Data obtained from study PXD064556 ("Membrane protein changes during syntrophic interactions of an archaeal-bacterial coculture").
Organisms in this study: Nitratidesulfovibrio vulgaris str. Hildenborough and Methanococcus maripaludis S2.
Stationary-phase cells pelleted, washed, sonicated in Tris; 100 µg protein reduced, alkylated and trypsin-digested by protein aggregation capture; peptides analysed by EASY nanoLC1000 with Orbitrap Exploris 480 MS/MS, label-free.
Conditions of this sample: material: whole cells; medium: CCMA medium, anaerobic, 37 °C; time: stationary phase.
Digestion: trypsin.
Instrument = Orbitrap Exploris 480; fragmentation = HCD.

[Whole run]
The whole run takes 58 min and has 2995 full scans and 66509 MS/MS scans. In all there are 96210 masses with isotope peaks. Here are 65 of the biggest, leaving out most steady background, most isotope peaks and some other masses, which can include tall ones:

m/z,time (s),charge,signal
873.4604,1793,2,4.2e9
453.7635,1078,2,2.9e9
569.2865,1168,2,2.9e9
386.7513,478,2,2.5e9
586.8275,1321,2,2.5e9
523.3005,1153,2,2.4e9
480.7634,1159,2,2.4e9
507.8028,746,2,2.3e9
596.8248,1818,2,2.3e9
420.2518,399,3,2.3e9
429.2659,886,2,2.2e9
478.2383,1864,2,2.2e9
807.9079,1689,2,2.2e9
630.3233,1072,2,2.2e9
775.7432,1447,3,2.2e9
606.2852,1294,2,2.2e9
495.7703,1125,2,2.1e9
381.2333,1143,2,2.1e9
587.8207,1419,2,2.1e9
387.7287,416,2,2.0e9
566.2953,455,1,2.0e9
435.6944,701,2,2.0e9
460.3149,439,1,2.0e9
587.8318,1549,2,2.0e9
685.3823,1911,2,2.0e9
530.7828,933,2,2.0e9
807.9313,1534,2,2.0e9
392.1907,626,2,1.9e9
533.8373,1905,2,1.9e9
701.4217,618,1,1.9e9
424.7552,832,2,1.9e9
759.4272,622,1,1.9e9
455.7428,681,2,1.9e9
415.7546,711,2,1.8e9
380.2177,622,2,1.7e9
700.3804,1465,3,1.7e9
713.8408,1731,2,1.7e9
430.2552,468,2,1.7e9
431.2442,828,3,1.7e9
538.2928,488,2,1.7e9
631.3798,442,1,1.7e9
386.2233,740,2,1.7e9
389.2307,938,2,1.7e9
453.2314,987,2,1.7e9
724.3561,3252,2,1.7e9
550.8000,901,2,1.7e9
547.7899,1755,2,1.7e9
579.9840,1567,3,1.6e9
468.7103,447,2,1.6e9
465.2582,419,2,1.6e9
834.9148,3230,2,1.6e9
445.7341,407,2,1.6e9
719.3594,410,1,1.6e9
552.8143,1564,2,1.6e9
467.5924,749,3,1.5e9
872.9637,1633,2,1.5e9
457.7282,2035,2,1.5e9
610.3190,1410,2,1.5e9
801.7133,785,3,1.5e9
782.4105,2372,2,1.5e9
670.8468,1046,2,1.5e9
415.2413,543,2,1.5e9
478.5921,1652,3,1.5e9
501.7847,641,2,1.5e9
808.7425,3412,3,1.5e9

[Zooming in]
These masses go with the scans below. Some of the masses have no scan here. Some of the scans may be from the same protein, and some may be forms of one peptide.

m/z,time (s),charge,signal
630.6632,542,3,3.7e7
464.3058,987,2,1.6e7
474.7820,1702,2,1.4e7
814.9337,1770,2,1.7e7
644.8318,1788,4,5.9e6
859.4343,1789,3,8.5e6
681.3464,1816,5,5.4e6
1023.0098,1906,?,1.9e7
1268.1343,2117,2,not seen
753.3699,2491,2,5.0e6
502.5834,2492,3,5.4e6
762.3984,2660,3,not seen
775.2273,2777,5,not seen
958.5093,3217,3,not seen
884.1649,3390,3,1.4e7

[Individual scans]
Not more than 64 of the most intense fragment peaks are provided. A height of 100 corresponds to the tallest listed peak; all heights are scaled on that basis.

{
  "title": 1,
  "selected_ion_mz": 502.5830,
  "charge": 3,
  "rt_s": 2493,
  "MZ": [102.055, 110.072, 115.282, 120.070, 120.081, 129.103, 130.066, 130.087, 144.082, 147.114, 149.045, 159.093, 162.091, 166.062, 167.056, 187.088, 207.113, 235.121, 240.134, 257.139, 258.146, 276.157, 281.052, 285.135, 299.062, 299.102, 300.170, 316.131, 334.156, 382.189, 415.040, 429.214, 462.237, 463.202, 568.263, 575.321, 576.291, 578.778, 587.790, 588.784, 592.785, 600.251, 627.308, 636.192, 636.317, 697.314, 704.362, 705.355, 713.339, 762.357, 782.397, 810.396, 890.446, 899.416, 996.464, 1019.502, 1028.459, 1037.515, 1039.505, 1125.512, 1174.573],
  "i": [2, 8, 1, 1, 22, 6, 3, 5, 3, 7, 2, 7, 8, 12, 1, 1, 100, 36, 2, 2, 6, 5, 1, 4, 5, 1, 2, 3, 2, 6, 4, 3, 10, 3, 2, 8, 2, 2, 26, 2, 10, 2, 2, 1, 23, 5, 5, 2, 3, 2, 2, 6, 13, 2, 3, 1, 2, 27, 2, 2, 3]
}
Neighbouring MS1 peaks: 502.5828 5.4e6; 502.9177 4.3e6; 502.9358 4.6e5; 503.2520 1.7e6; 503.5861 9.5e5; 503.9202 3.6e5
Interpreted peaks: 147.11 (y1 +K), 276.16 (y2 +E), 462.24 (y3 +W), 575.32 (y4 +L), 704.36 (y5 +E), 890.45 (y6 +W), 1037.52 (y7 +F), 1174.57 (y8 +H), 587.79 (y8++), 636.32 (y9++ +P), 129.10 (y1-H2O), 130.09 (y1-NH3), 258.15 (y2-H2O), 130.07 (y2-NH3++), 1019.50 (y7-H2O), 627.31 (y9-H2O++), 207.11 (a2), 235.12 (int. PH), 257.14 (int. HF-CO), 285.14 (int. HF), 300.17 (int. LW), 316.13 (int. WE), 334.16 (int. FW), 382.19 (int. FPH), 429.21 (int. WEL), 463.20 (int. FWE), 697.31 (int. PHFWE), 810.40 (int. PHFWEL), 102.06 (immonium E), 110.07 (immonium H), 120.08 (immonium F), 159.09 (immonium W)
Rank 1: SFPHFWELWEK
Confidence: 99%

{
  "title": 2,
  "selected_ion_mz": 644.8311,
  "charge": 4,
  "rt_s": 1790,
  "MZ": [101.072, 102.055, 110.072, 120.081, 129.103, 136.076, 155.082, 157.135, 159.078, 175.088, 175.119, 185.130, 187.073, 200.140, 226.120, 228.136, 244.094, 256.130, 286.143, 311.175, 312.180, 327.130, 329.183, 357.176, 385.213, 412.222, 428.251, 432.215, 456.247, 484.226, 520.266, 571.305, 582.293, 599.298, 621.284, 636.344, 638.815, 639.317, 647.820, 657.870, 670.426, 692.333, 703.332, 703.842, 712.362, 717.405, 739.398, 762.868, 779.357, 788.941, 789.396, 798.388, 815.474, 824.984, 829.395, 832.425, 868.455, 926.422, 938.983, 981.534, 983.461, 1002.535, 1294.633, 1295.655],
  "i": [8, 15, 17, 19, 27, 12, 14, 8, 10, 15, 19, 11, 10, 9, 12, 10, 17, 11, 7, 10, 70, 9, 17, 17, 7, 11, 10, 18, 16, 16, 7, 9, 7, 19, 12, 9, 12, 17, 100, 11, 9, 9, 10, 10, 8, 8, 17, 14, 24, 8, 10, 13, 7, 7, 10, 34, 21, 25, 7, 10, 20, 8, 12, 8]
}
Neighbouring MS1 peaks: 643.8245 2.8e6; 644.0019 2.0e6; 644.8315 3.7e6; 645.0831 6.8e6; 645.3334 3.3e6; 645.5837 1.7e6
Interpreted peaks: 175.12 (y1 +R), 312.18 (y2 +H), 484.23 (y4 +GD), 621.28 (y5 +H), 692.33 (y6 +A), 779.36 (y7 +S), 926.42 (y8 +F), 520.27 (y9++ +L), 599.30 (y11++ +GT), 1294.63 (y12 +P), 647.82 (y12++), 432.22 (y12+++), 762.87 (y14++ +TE), 798.39 (y15++ +A), 187.07 (b2 +AD), 244.09 (b3 +G), 357.18 (b4 +L), 456.25 (b5 +V), 868.46 (b10), 981.53 (b11 +L), 638.82 (y12-H2O++), 639.32 (y12-NH3++), 703.33 (y13-H2O++), 159.08 (a2), 329.18 (a4), 428.25 (a5), 155.08 (int. PG), 157.14 (int. AL-CO), 185.13 (int. AL), 200.14 (int. VQ-CO), 228.14 (int. VQ), 256.13 (int. PGT), 286.14 (int. DGL), 385.21 (int. DGLV), 101.07 (immonium Q), 102.06 (immonium E), 110.07 (immonium H), 120.08 (immonium F)
Rank 1: ADGLVVQGGALATEPGTLFSAHGDHR
Confidence: 99%

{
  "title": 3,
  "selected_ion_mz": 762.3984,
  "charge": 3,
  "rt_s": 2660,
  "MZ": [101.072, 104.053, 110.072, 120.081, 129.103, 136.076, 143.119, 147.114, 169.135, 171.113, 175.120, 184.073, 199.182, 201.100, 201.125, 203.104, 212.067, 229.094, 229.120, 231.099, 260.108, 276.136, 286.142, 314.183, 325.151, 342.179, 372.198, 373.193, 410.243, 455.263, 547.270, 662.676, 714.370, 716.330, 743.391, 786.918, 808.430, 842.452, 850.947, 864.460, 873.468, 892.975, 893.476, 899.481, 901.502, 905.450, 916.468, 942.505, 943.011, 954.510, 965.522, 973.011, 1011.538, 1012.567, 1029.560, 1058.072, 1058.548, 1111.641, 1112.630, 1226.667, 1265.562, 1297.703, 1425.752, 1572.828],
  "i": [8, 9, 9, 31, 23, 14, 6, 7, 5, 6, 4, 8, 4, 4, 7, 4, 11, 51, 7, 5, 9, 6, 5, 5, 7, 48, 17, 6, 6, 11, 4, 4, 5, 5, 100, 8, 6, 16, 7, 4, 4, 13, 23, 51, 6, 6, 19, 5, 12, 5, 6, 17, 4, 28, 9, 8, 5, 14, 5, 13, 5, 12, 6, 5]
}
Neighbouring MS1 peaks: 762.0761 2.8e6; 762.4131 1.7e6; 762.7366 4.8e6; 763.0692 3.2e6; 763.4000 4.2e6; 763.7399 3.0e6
Interpreted peaks: none
Rank 1: no reliable match

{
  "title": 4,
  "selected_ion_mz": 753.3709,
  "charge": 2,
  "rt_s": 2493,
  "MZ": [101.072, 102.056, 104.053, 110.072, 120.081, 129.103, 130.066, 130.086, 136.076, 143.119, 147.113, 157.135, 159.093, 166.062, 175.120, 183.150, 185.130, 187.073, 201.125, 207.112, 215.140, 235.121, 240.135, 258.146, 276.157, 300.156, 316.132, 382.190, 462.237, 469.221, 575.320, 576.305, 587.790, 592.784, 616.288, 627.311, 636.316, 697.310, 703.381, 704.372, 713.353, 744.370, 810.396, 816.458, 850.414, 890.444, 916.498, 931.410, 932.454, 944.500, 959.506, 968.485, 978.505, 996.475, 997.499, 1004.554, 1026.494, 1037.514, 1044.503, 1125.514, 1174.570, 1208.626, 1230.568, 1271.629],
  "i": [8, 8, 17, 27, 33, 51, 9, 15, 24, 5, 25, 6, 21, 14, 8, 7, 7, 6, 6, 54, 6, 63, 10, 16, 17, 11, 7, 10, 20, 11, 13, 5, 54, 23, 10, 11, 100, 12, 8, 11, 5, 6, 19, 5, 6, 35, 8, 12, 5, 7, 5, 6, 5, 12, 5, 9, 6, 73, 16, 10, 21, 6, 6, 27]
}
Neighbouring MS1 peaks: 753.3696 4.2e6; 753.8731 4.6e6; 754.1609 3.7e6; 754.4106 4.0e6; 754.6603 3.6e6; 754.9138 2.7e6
The same neutral mass as scan 1, in a different charge state and at about the same time. Shared peaks include scan 1's y3, y4, y5, y6, y7, y8, y8++ and y9++.
Interpreted peaks: 147.11 (y1 +K), 276.16 (y2 +E), 462.24 (y3 +W), 575.32 (y4 +L), 704.37 (y5 +E), 890.44 (y6 +W), 1037.51 (y7 +F), 1174.57 (y8 +H), 587.79 (y8++), 1271.63 (y9 +P), 636.32 (y9++), 469.22 (b4), 616.29 (b5 +F), 931.41 (b7 +WE), 1044.50 (b8 +L), 1230.57 (b9 +W), 129.10 (y1-H2O), 130.09 (y1-NH3), 258.15 (y2-H2O), 627.31 (y9-H2O++), 1026.49 (b8-H2O), 207.11 (a2), 744.37 (parent-H2O++), 235.12 (int. PH), 316.13 (int. WE), 382.19 (int. FPH), 697.31 (int. PHFWE), 810.40 (int. PHFWEL), 102.06 (immonium E), 110.07 (immonium H), 120.08 (immonium F), 159.09 (immonium W)
Rank 1: SFPHFWELWEK
Confidence: 99%

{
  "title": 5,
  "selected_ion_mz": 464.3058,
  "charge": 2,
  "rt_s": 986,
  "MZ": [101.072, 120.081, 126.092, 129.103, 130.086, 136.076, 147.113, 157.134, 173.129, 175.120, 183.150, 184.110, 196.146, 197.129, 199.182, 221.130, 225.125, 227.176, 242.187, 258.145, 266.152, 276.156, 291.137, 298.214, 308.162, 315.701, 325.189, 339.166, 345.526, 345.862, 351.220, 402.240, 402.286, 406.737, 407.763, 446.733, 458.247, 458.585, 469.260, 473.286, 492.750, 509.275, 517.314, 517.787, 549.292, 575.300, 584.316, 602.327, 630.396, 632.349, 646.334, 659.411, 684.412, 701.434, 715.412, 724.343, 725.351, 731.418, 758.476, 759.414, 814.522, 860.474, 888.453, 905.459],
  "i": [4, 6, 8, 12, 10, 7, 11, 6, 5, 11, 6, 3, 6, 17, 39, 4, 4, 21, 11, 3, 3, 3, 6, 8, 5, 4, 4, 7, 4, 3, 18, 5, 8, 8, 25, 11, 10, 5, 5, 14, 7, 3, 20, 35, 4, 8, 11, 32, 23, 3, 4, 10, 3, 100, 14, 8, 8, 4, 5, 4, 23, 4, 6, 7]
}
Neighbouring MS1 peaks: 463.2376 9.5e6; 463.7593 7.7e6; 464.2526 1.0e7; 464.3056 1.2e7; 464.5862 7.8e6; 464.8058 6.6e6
Interpreted peaks: 175.12 (y1 +R), 402.29 (y3 +KV), 517.31 (y4 +D), 630.40 (y5 +I), 315.70 (y5++), 701.43 (y6 +A), 351.22 (y6++), 814.52 (y7 +L), 407.76 (y7++), 227.18 (b2 +IL), 298.21 (b3 +A), 684.41 (y6-NH3), 199.18 (a2)
Rank 1: ILAIDKVR
Confidence: 99%
Looks chimeric with: NPIEANLR, charge 2, m/z 463.76; its peaks: 325.19 (b3), 473.29 (y4), 602.33 (y5), 715.41 (y6)

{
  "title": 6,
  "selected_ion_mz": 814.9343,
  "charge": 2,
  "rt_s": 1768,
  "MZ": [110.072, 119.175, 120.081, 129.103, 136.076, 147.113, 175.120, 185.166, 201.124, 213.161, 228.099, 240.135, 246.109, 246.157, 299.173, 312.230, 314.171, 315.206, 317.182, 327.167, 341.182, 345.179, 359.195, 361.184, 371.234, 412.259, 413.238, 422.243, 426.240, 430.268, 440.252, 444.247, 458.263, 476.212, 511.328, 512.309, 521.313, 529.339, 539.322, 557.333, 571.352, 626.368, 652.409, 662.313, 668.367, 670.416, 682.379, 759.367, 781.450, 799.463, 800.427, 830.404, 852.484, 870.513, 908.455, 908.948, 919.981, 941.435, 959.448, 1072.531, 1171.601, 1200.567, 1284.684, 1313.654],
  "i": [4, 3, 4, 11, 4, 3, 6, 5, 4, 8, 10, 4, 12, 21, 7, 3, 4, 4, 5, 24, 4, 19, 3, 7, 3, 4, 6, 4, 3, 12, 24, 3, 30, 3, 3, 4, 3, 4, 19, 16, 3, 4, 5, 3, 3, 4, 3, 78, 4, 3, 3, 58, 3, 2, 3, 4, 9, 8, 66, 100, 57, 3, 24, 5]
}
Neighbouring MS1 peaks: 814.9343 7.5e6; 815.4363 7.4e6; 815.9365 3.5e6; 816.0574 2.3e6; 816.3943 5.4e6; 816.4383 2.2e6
Interpreted peaks: 175.12 (y1 +R), 246.16 (y2 +A), 361.18 (y3 +D), 476.21 (y4 +D), 662.31 (y6 +SV), 759.37 (y7 +P), 830.40 (y8 +A), 959.45 (y9 +E), 1072.53 (y10 +L), 1171.60 (y11 +V), 1284.68 (y12 +L), 246.11 (b3 +SGT), 345.18 (b4 +V), 458.26 (b5 +L), 557.33 (b6 +V), 670.42 (b7 +L), 799.46 (b8 +E), 941.44 (y9-H2O), 228.10 (b3-H2O), 327.17 (b4-H2O), 440.25 (b5-H2O), 539.32 (b6-H2O), 652.41 (b7-H2O), 781.45 (b8-H2O), 852.48 (b9-H2O), 317.18 (a4), 430.27 (a5), 529.34 (a6), 185.17 (int. VL-CO), 201.12 (int. TV), 213.16 (int. VL), 312.23 (int. VLV), 314.17 (int. LEA)
Rank 1: SGTVLVLEAPSVDDAR
Confidence: 99%

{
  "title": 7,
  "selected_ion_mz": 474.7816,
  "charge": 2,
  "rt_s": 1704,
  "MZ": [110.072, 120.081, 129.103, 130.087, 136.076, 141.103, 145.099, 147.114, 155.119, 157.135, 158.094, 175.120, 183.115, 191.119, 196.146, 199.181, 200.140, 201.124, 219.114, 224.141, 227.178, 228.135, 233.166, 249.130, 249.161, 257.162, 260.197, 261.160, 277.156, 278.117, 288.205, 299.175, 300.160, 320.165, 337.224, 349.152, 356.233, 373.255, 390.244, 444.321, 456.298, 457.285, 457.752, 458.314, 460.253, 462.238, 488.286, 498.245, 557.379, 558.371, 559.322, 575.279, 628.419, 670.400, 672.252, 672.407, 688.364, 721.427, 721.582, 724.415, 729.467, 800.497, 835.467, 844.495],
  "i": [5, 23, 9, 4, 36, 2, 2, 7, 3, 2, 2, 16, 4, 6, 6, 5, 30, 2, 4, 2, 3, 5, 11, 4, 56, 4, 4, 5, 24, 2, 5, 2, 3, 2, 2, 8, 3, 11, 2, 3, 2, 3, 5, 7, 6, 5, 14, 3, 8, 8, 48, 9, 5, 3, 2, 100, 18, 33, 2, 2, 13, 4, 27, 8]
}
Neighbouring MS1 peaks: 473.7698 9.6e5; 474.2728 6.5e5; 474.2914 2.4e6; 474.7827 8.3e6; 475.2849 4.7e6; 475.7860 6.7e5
Interpreted peaks: 175.12 (y1 +R), 373.26 (y3 +VV), 488.29 (y4 +D), 559.32 (y5 +A), 672.41 (y6 +L), 835.47 (y7 +Y), 277.16 (b2 +LY), 390.24 (b3 +L), 158.09 (y1-NH3), 257.16 (y2-NH3), 356.23 (y3-NH3), 249.16 (a2), 300.16 (int. LAD), 136.08 (immonium Y)
Rank 1: LYLADVVR
Confidence: 99%
Looks chimeric with: FATAVGLLR, charge 2, m/z 474.29; its peaks: 219.11 (b2), 288.21 (y2), 458.31 (y4), 557.38 (y5), 628.42 (y6), 729.47 (y7)

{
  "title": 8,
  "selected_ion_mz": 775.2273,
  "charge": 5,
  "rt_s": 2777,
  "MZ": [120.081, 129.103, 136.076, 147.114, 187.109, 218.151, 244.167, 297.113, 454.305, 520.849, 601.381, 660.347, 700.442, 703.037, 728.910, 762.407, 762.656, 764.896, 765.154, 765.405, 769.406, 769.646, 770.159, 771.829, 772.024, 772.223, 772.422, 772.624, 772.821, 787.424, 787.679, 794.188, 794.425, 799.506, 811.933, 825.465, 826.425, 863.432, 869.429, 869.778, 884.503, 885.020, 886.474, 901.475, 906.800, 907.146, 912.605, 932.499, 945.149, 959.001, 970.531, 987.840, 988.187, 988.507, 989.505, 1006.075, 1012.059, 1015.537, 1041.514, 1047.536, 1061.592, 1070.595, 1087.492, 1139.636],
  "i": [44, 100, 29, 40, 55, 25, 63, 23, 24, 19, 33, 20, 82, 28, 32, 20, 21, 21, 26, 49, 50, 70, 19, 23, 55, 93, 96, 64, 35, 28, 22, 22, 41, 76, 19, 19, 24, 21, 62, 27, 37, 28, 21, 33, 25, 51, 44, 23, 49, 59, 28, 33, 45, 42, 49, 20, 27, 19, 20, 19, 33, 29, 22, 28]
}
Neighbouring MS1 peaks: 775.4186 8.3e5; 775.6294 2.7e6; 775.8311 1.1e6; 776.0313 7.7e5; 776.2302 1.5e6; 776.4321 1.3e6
Interpreted peaks: none
Rank 1: none found

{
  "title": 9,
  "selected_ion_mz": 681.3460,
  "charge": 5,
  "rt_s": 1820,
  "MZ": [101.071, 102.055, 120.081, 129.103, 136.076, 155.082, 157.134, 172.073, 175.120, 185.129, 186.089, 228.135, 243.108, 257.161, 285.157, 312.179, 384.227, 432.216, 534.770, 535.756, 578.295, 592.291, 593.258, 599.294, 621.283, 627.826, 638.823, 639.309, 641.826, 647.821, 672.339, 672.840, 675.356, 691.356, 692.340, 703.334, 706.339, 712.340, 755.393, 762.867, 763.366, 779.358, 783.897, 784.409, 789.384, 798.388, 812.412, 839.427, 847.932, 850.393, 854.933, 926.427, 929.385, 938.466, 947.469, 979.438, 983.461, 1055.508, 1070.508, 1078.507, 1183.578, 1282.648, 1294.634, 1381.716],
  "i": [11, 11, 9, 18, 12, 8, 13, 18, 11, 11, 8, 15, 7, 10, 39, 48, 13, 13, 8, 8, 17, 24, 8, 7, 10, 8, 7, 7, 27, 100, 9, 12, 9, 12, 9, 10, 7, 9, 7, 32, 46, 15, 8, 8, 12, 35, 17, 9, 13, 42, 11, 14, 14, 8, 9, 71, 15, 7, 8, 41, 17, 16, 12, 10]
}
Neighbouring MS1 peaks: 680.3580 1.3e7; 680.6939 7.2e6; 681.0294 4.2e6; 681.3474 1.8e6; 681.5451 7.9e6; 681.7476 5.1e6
Compared with scan 2, the neutral mass is about 826.40 Da heavier. Recurring here: that scan's y7, y8, y11++, y12, y12++, y12+++, y14++ and y15++. Moved by the same mass: scan 2's b4 to 1183.58 (b12 here), b5 to 1282.65 (b13 here).
Interpreted peaks: 175.12 (y1 +R), 312.18 (y2 +H), 621.28 (y5 +HGD), 779.36 (y7 +SA), 926.43 (y8 +F), 599.29 (y11++ +GTL), 1294.63 (y12 +P), 647.82 (y12++), 432.22 (y12+++), 712.34 (y13++ +E), 762.87 (y14++ +T), 798.39 (y15++ +A), 854.93 (y16++ +L), 947.47 (y19++ +GGA), 228.14 (b3 +AGV), 1183.58 (b12), 592.29 (b12++), 1282.65 (b13 +V), 641.83 (b13++), 1381.72 (b14 +V), 691.36 (b14++), 755.39 (b15++ +Q), 783.90 (b16++ +G), 812.41 (b17++ +G), 847.93 (b18++ +A), 639.31 (y12-NH3++), 703.33 (y13-H2O++), 789.38 (y15-H2O++), 938.47 (y19-H2O++), 101.07 (a2), 155.08 (int. PG), 157.13 (int. AL-CO), 185.13 (int. AL), 186.09 (int. NA), 243.11 (int. QGG), 285.16 (int. VNA), 384.23 (int. VVQG), 102.06 (immonium E), 120.08 (immonium F), 763.37 (y14++ 13C)
Rank 1: AGVNAEERADGLVVQGGALATEPGTLFSAHGDHR
Confidence: 99%

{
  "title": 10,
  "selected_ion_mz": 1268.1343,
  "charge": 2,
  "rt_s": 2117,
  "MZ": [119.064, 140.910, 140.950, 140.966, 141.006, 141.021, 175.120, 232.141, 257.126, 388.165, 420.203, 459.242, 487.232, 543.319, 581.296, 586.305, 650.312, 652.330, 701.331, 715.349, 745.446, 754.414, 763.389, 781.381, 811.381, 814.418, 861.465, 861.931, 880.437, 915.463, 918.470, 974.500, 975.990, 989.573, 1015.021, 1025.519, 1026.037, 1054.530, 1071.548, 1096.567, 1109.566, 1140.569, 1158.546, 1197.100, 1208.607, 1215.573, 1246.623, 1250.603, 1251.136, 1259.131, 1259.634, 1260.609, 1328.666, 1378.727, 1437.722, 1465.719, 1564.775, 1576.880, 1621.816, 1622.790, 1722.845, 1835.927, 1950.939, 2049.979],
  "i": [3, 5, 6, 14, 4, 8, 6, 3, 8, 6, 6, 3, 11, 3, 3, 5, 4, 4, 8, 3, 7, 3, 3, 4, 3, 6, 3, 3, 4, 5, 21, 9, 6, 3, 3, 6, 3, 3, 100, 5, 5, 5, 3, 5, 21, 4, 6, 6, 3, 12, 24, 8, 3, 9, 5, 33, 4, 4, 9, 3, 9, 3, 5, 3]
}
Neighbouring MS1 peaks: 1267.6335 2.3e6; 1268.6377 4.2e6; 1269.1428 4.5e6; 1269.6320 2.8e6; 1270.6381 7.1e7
Interpreted peaks: 543.32 (y5), 754.41 (y7 +PN), 1109.57 (y11), 1246.62 (y12 +H), 1328.67 (y13-NH3), 1622.79 (y15-NH3), 811.38 (y15-H2O++), 1259.13 (parent-H2O++), 1259.63 (parent-NH3++)
Rank 1: DANGIILQAMYVHPSGNPNPLGEK
Confidence: 60%
Close rivals: IIPENMDRNLAM[Oxidation]SYGLFYSQR selected as M+1 (10%)
Different peptides fit this precursor.
Looks chimeric with: AGQMVVDITGGEGIHPPNLMVGGMR, charge 2, m/z 1268.64; its peaks: 175.12 (y1), 257.13 (b3), 388.17 (b4), 420.20 (y4), 487.23 (b5), 586.31 (b6), 650.31 (y6), 701.33 (b7), 814.42 (b8), 915.46 (b9), 1071.55 (y10), 1158.55 (b12), 1208.61 (y11), 1215.57 (b13), 1465.72 (b15), 1564.78 (y15), 1722.85 (y17), 1835.93 (y18)

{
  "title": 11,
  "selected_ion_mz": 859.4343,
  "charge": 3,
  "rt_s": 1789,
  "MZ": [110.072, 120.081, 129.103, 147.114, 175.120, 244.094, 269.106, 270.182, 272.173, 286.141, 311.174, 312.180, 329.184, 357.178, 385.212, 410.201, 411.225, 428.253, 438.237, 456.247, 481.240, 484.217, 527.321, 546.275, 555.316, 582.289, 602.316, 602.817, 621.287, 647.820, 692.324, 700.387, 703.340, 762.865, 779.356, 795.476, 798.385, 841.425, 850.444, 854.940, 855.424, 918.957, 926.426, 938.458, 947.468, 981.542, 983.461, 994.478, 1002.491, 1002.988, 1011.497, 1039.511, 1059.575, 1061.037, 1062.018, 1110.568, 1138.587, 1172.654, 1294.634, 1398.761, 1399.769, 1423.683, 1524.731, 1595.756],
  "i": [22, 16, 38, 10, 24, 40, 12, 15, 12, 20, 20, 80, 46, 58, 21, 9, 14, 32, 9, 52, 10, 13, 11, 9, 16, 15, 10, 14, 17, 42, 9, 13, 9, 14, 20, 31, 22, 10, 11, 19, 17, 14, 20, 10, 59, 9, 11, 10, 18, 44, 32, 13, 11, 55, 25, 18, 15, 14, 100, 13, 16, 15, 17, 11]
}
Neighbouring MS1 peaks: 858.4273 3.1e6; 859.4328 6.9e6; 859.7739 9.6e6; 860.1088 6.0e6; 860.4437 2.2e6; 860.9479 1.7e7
Same neutral mass as scan 2, in a different charge state and at about the same time. The peaks in common include scan 2's y5, y6, y7, y8, y12, y12++, y14++ and y15++.
Interpreted peaks: 175.12 (y1 +R), 312.18 (y2 +H), 621.29 (y5 +HGD), 692.32 (y6 +A), 779.36 (y7 +S), 926.43 (y8 +F), 1039.51 (y9 +L), 1294.63 (y12 +PGT), 647.82 (y12++), 1423.68 (y13 +E), 1524.73 (y14 +T), 762.87 (y14++), 1595.76 (y15 +A), 798.39 (y15++), 918.96 (y18++ +GAL), 947.47 (y19++ +G), 1011.50 (y20++ +Q), 1061.04 (y21++ +V), 1110.57 (y22++ +V), 244.09 (b3 +ADG), 357.18 (b4 +L), 456.25 (b5 +V), 555.32 (b6 +V), 981.54 (b11), 703.34 (y13-H2O++), 938.46 (y19-H2O++), 1002.49 (y20-H2O++), 1002.99 (y20-NH3++), 438.24 (b5-H2O), 850.44 (b10-H2O), 329.18 (a4), 428.25 (a5), 527.32 (a6), 270.18 (int. GLV), 286.14 (int. DGL), 385.21 (int. DGLV), 110.07 (immonium H), 120.08 (immonium F)
Rank 1: ADGLVVQGGALATEPGTLFSAHGDHR
Confidence: 99%

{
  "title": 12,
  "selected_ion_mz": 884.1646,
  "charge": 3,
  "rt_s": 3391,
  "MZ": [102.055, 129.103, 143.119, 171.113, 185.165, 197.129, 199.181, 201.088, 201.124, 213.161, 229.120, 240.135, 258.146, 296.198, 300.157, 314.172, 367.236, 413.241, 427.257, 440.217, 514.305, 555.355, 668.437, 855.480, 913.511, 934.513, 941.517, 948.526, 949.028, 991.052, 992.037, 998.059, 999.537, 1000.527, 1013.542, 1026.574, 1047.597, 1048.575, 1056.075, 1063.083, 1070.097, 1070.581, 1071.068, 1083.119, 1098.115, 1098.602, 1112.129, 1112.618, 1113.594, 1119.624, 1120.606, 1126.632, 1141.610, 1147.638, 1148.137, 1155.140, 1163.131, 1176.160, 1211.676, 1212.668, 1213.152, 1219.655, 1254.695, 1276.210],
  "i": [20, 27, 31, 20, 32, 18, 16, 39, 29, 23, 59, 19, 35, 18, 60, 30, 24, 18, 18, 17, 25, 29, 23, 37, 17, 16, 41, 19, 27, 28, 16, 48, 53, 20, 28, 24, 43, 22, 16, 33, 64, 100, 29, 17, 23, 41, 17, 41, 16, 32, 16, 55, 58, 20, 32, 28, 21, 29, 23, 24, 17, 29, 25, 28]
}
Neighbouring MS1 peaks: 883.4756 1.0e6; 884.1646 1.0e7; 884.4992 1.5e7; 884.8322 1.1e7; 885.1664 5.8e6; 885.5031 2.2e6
Interpreted peaks: none
Rank 1: no peptide assigned

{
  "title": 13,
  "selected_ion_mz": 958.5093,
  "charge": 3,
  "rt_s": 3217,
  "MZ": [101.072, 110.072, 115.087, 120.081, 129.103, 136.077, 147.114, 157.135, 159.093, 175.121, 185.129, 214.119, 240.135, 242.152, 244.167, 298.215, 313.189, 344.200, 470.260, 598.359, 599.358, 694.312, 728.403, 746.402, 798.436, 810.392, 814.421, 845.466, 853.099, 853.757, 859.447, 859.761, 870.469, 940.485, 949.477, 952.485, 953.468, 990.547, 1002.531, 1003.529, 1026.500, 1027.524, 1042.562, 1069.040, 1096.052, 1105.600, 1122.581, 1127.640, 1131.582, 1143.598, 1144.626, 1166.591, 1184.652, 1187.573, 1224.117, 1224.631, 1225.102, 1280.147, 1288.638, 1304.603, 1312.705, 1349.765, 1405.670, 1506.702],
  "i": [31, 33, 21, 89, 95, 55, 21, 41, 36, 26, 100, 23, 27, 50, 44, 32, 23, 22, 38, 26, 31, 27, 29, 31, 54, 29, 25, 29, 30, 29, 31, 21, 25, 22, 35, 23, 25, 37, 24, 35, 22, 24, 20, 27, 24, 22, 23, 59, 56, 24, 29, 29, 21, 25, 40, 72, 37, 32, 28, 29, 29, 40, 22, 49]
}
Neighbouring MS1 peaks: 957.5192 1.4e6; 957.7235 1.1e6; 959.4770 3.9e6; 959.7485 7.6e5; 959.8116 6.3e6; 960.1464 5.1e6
Interpreted peaks: none
Rank 1: unassigned

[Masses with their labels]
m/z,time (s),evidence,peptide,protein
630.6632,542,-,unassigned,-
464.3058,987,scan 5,ILAIDKVR,Superoxide dismutase (Q729D1)
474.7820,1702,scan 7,LYLADVVR,Superoxide dismutase (Q729D1)
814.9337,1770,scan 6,SGTVLVLEAPSVDDAR,Superoxide dismutase (Q729D1)
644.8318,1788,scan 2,ADGLVVQGGALATEPGTLFSAHGDHR,aroA
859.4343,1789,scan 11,ADGLVVQGGALATEPGTLFSAHGDHR,aroA
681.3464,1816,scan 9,AGVNAEERADGLVVQGGALATEPGTLFSAHGDHR,aroA
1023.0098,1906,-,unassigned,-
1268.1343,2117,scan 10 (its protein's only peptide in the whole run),DANGIILQAMYVHPSGNPNPLGEK (uncertain),"dcrH, if the peptide is right (rests on one peptide)"
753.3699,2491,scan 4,SFPHFWELWEK,aroA
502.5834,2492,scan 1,SFPHFWELWEK,aroA
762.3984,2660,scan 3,unassigned,-
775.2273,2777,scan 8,unassigned,-
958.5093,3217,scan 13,unassigned,-
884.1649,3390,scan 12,unassigned,-

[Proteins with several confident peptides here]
- Scans 1, 2, 4, 9 and 11: 3 peptides of 3-phosphoshikimate 1-carboxyvinyltransferase (aroA, Q72EV5, Nitratidesulfovibrio vulgaris). These scans cover residues 367-400 and 426-436 of its 439 residues.
- Scans 5, 6 and 7: 3 peptides of Superoxide dismutase (DVU_2420, Q729D1, Nitratidesulfovibrio vulgaris). These scans cover residues 3-10, 32-39 and 48-63 of its 109 residues.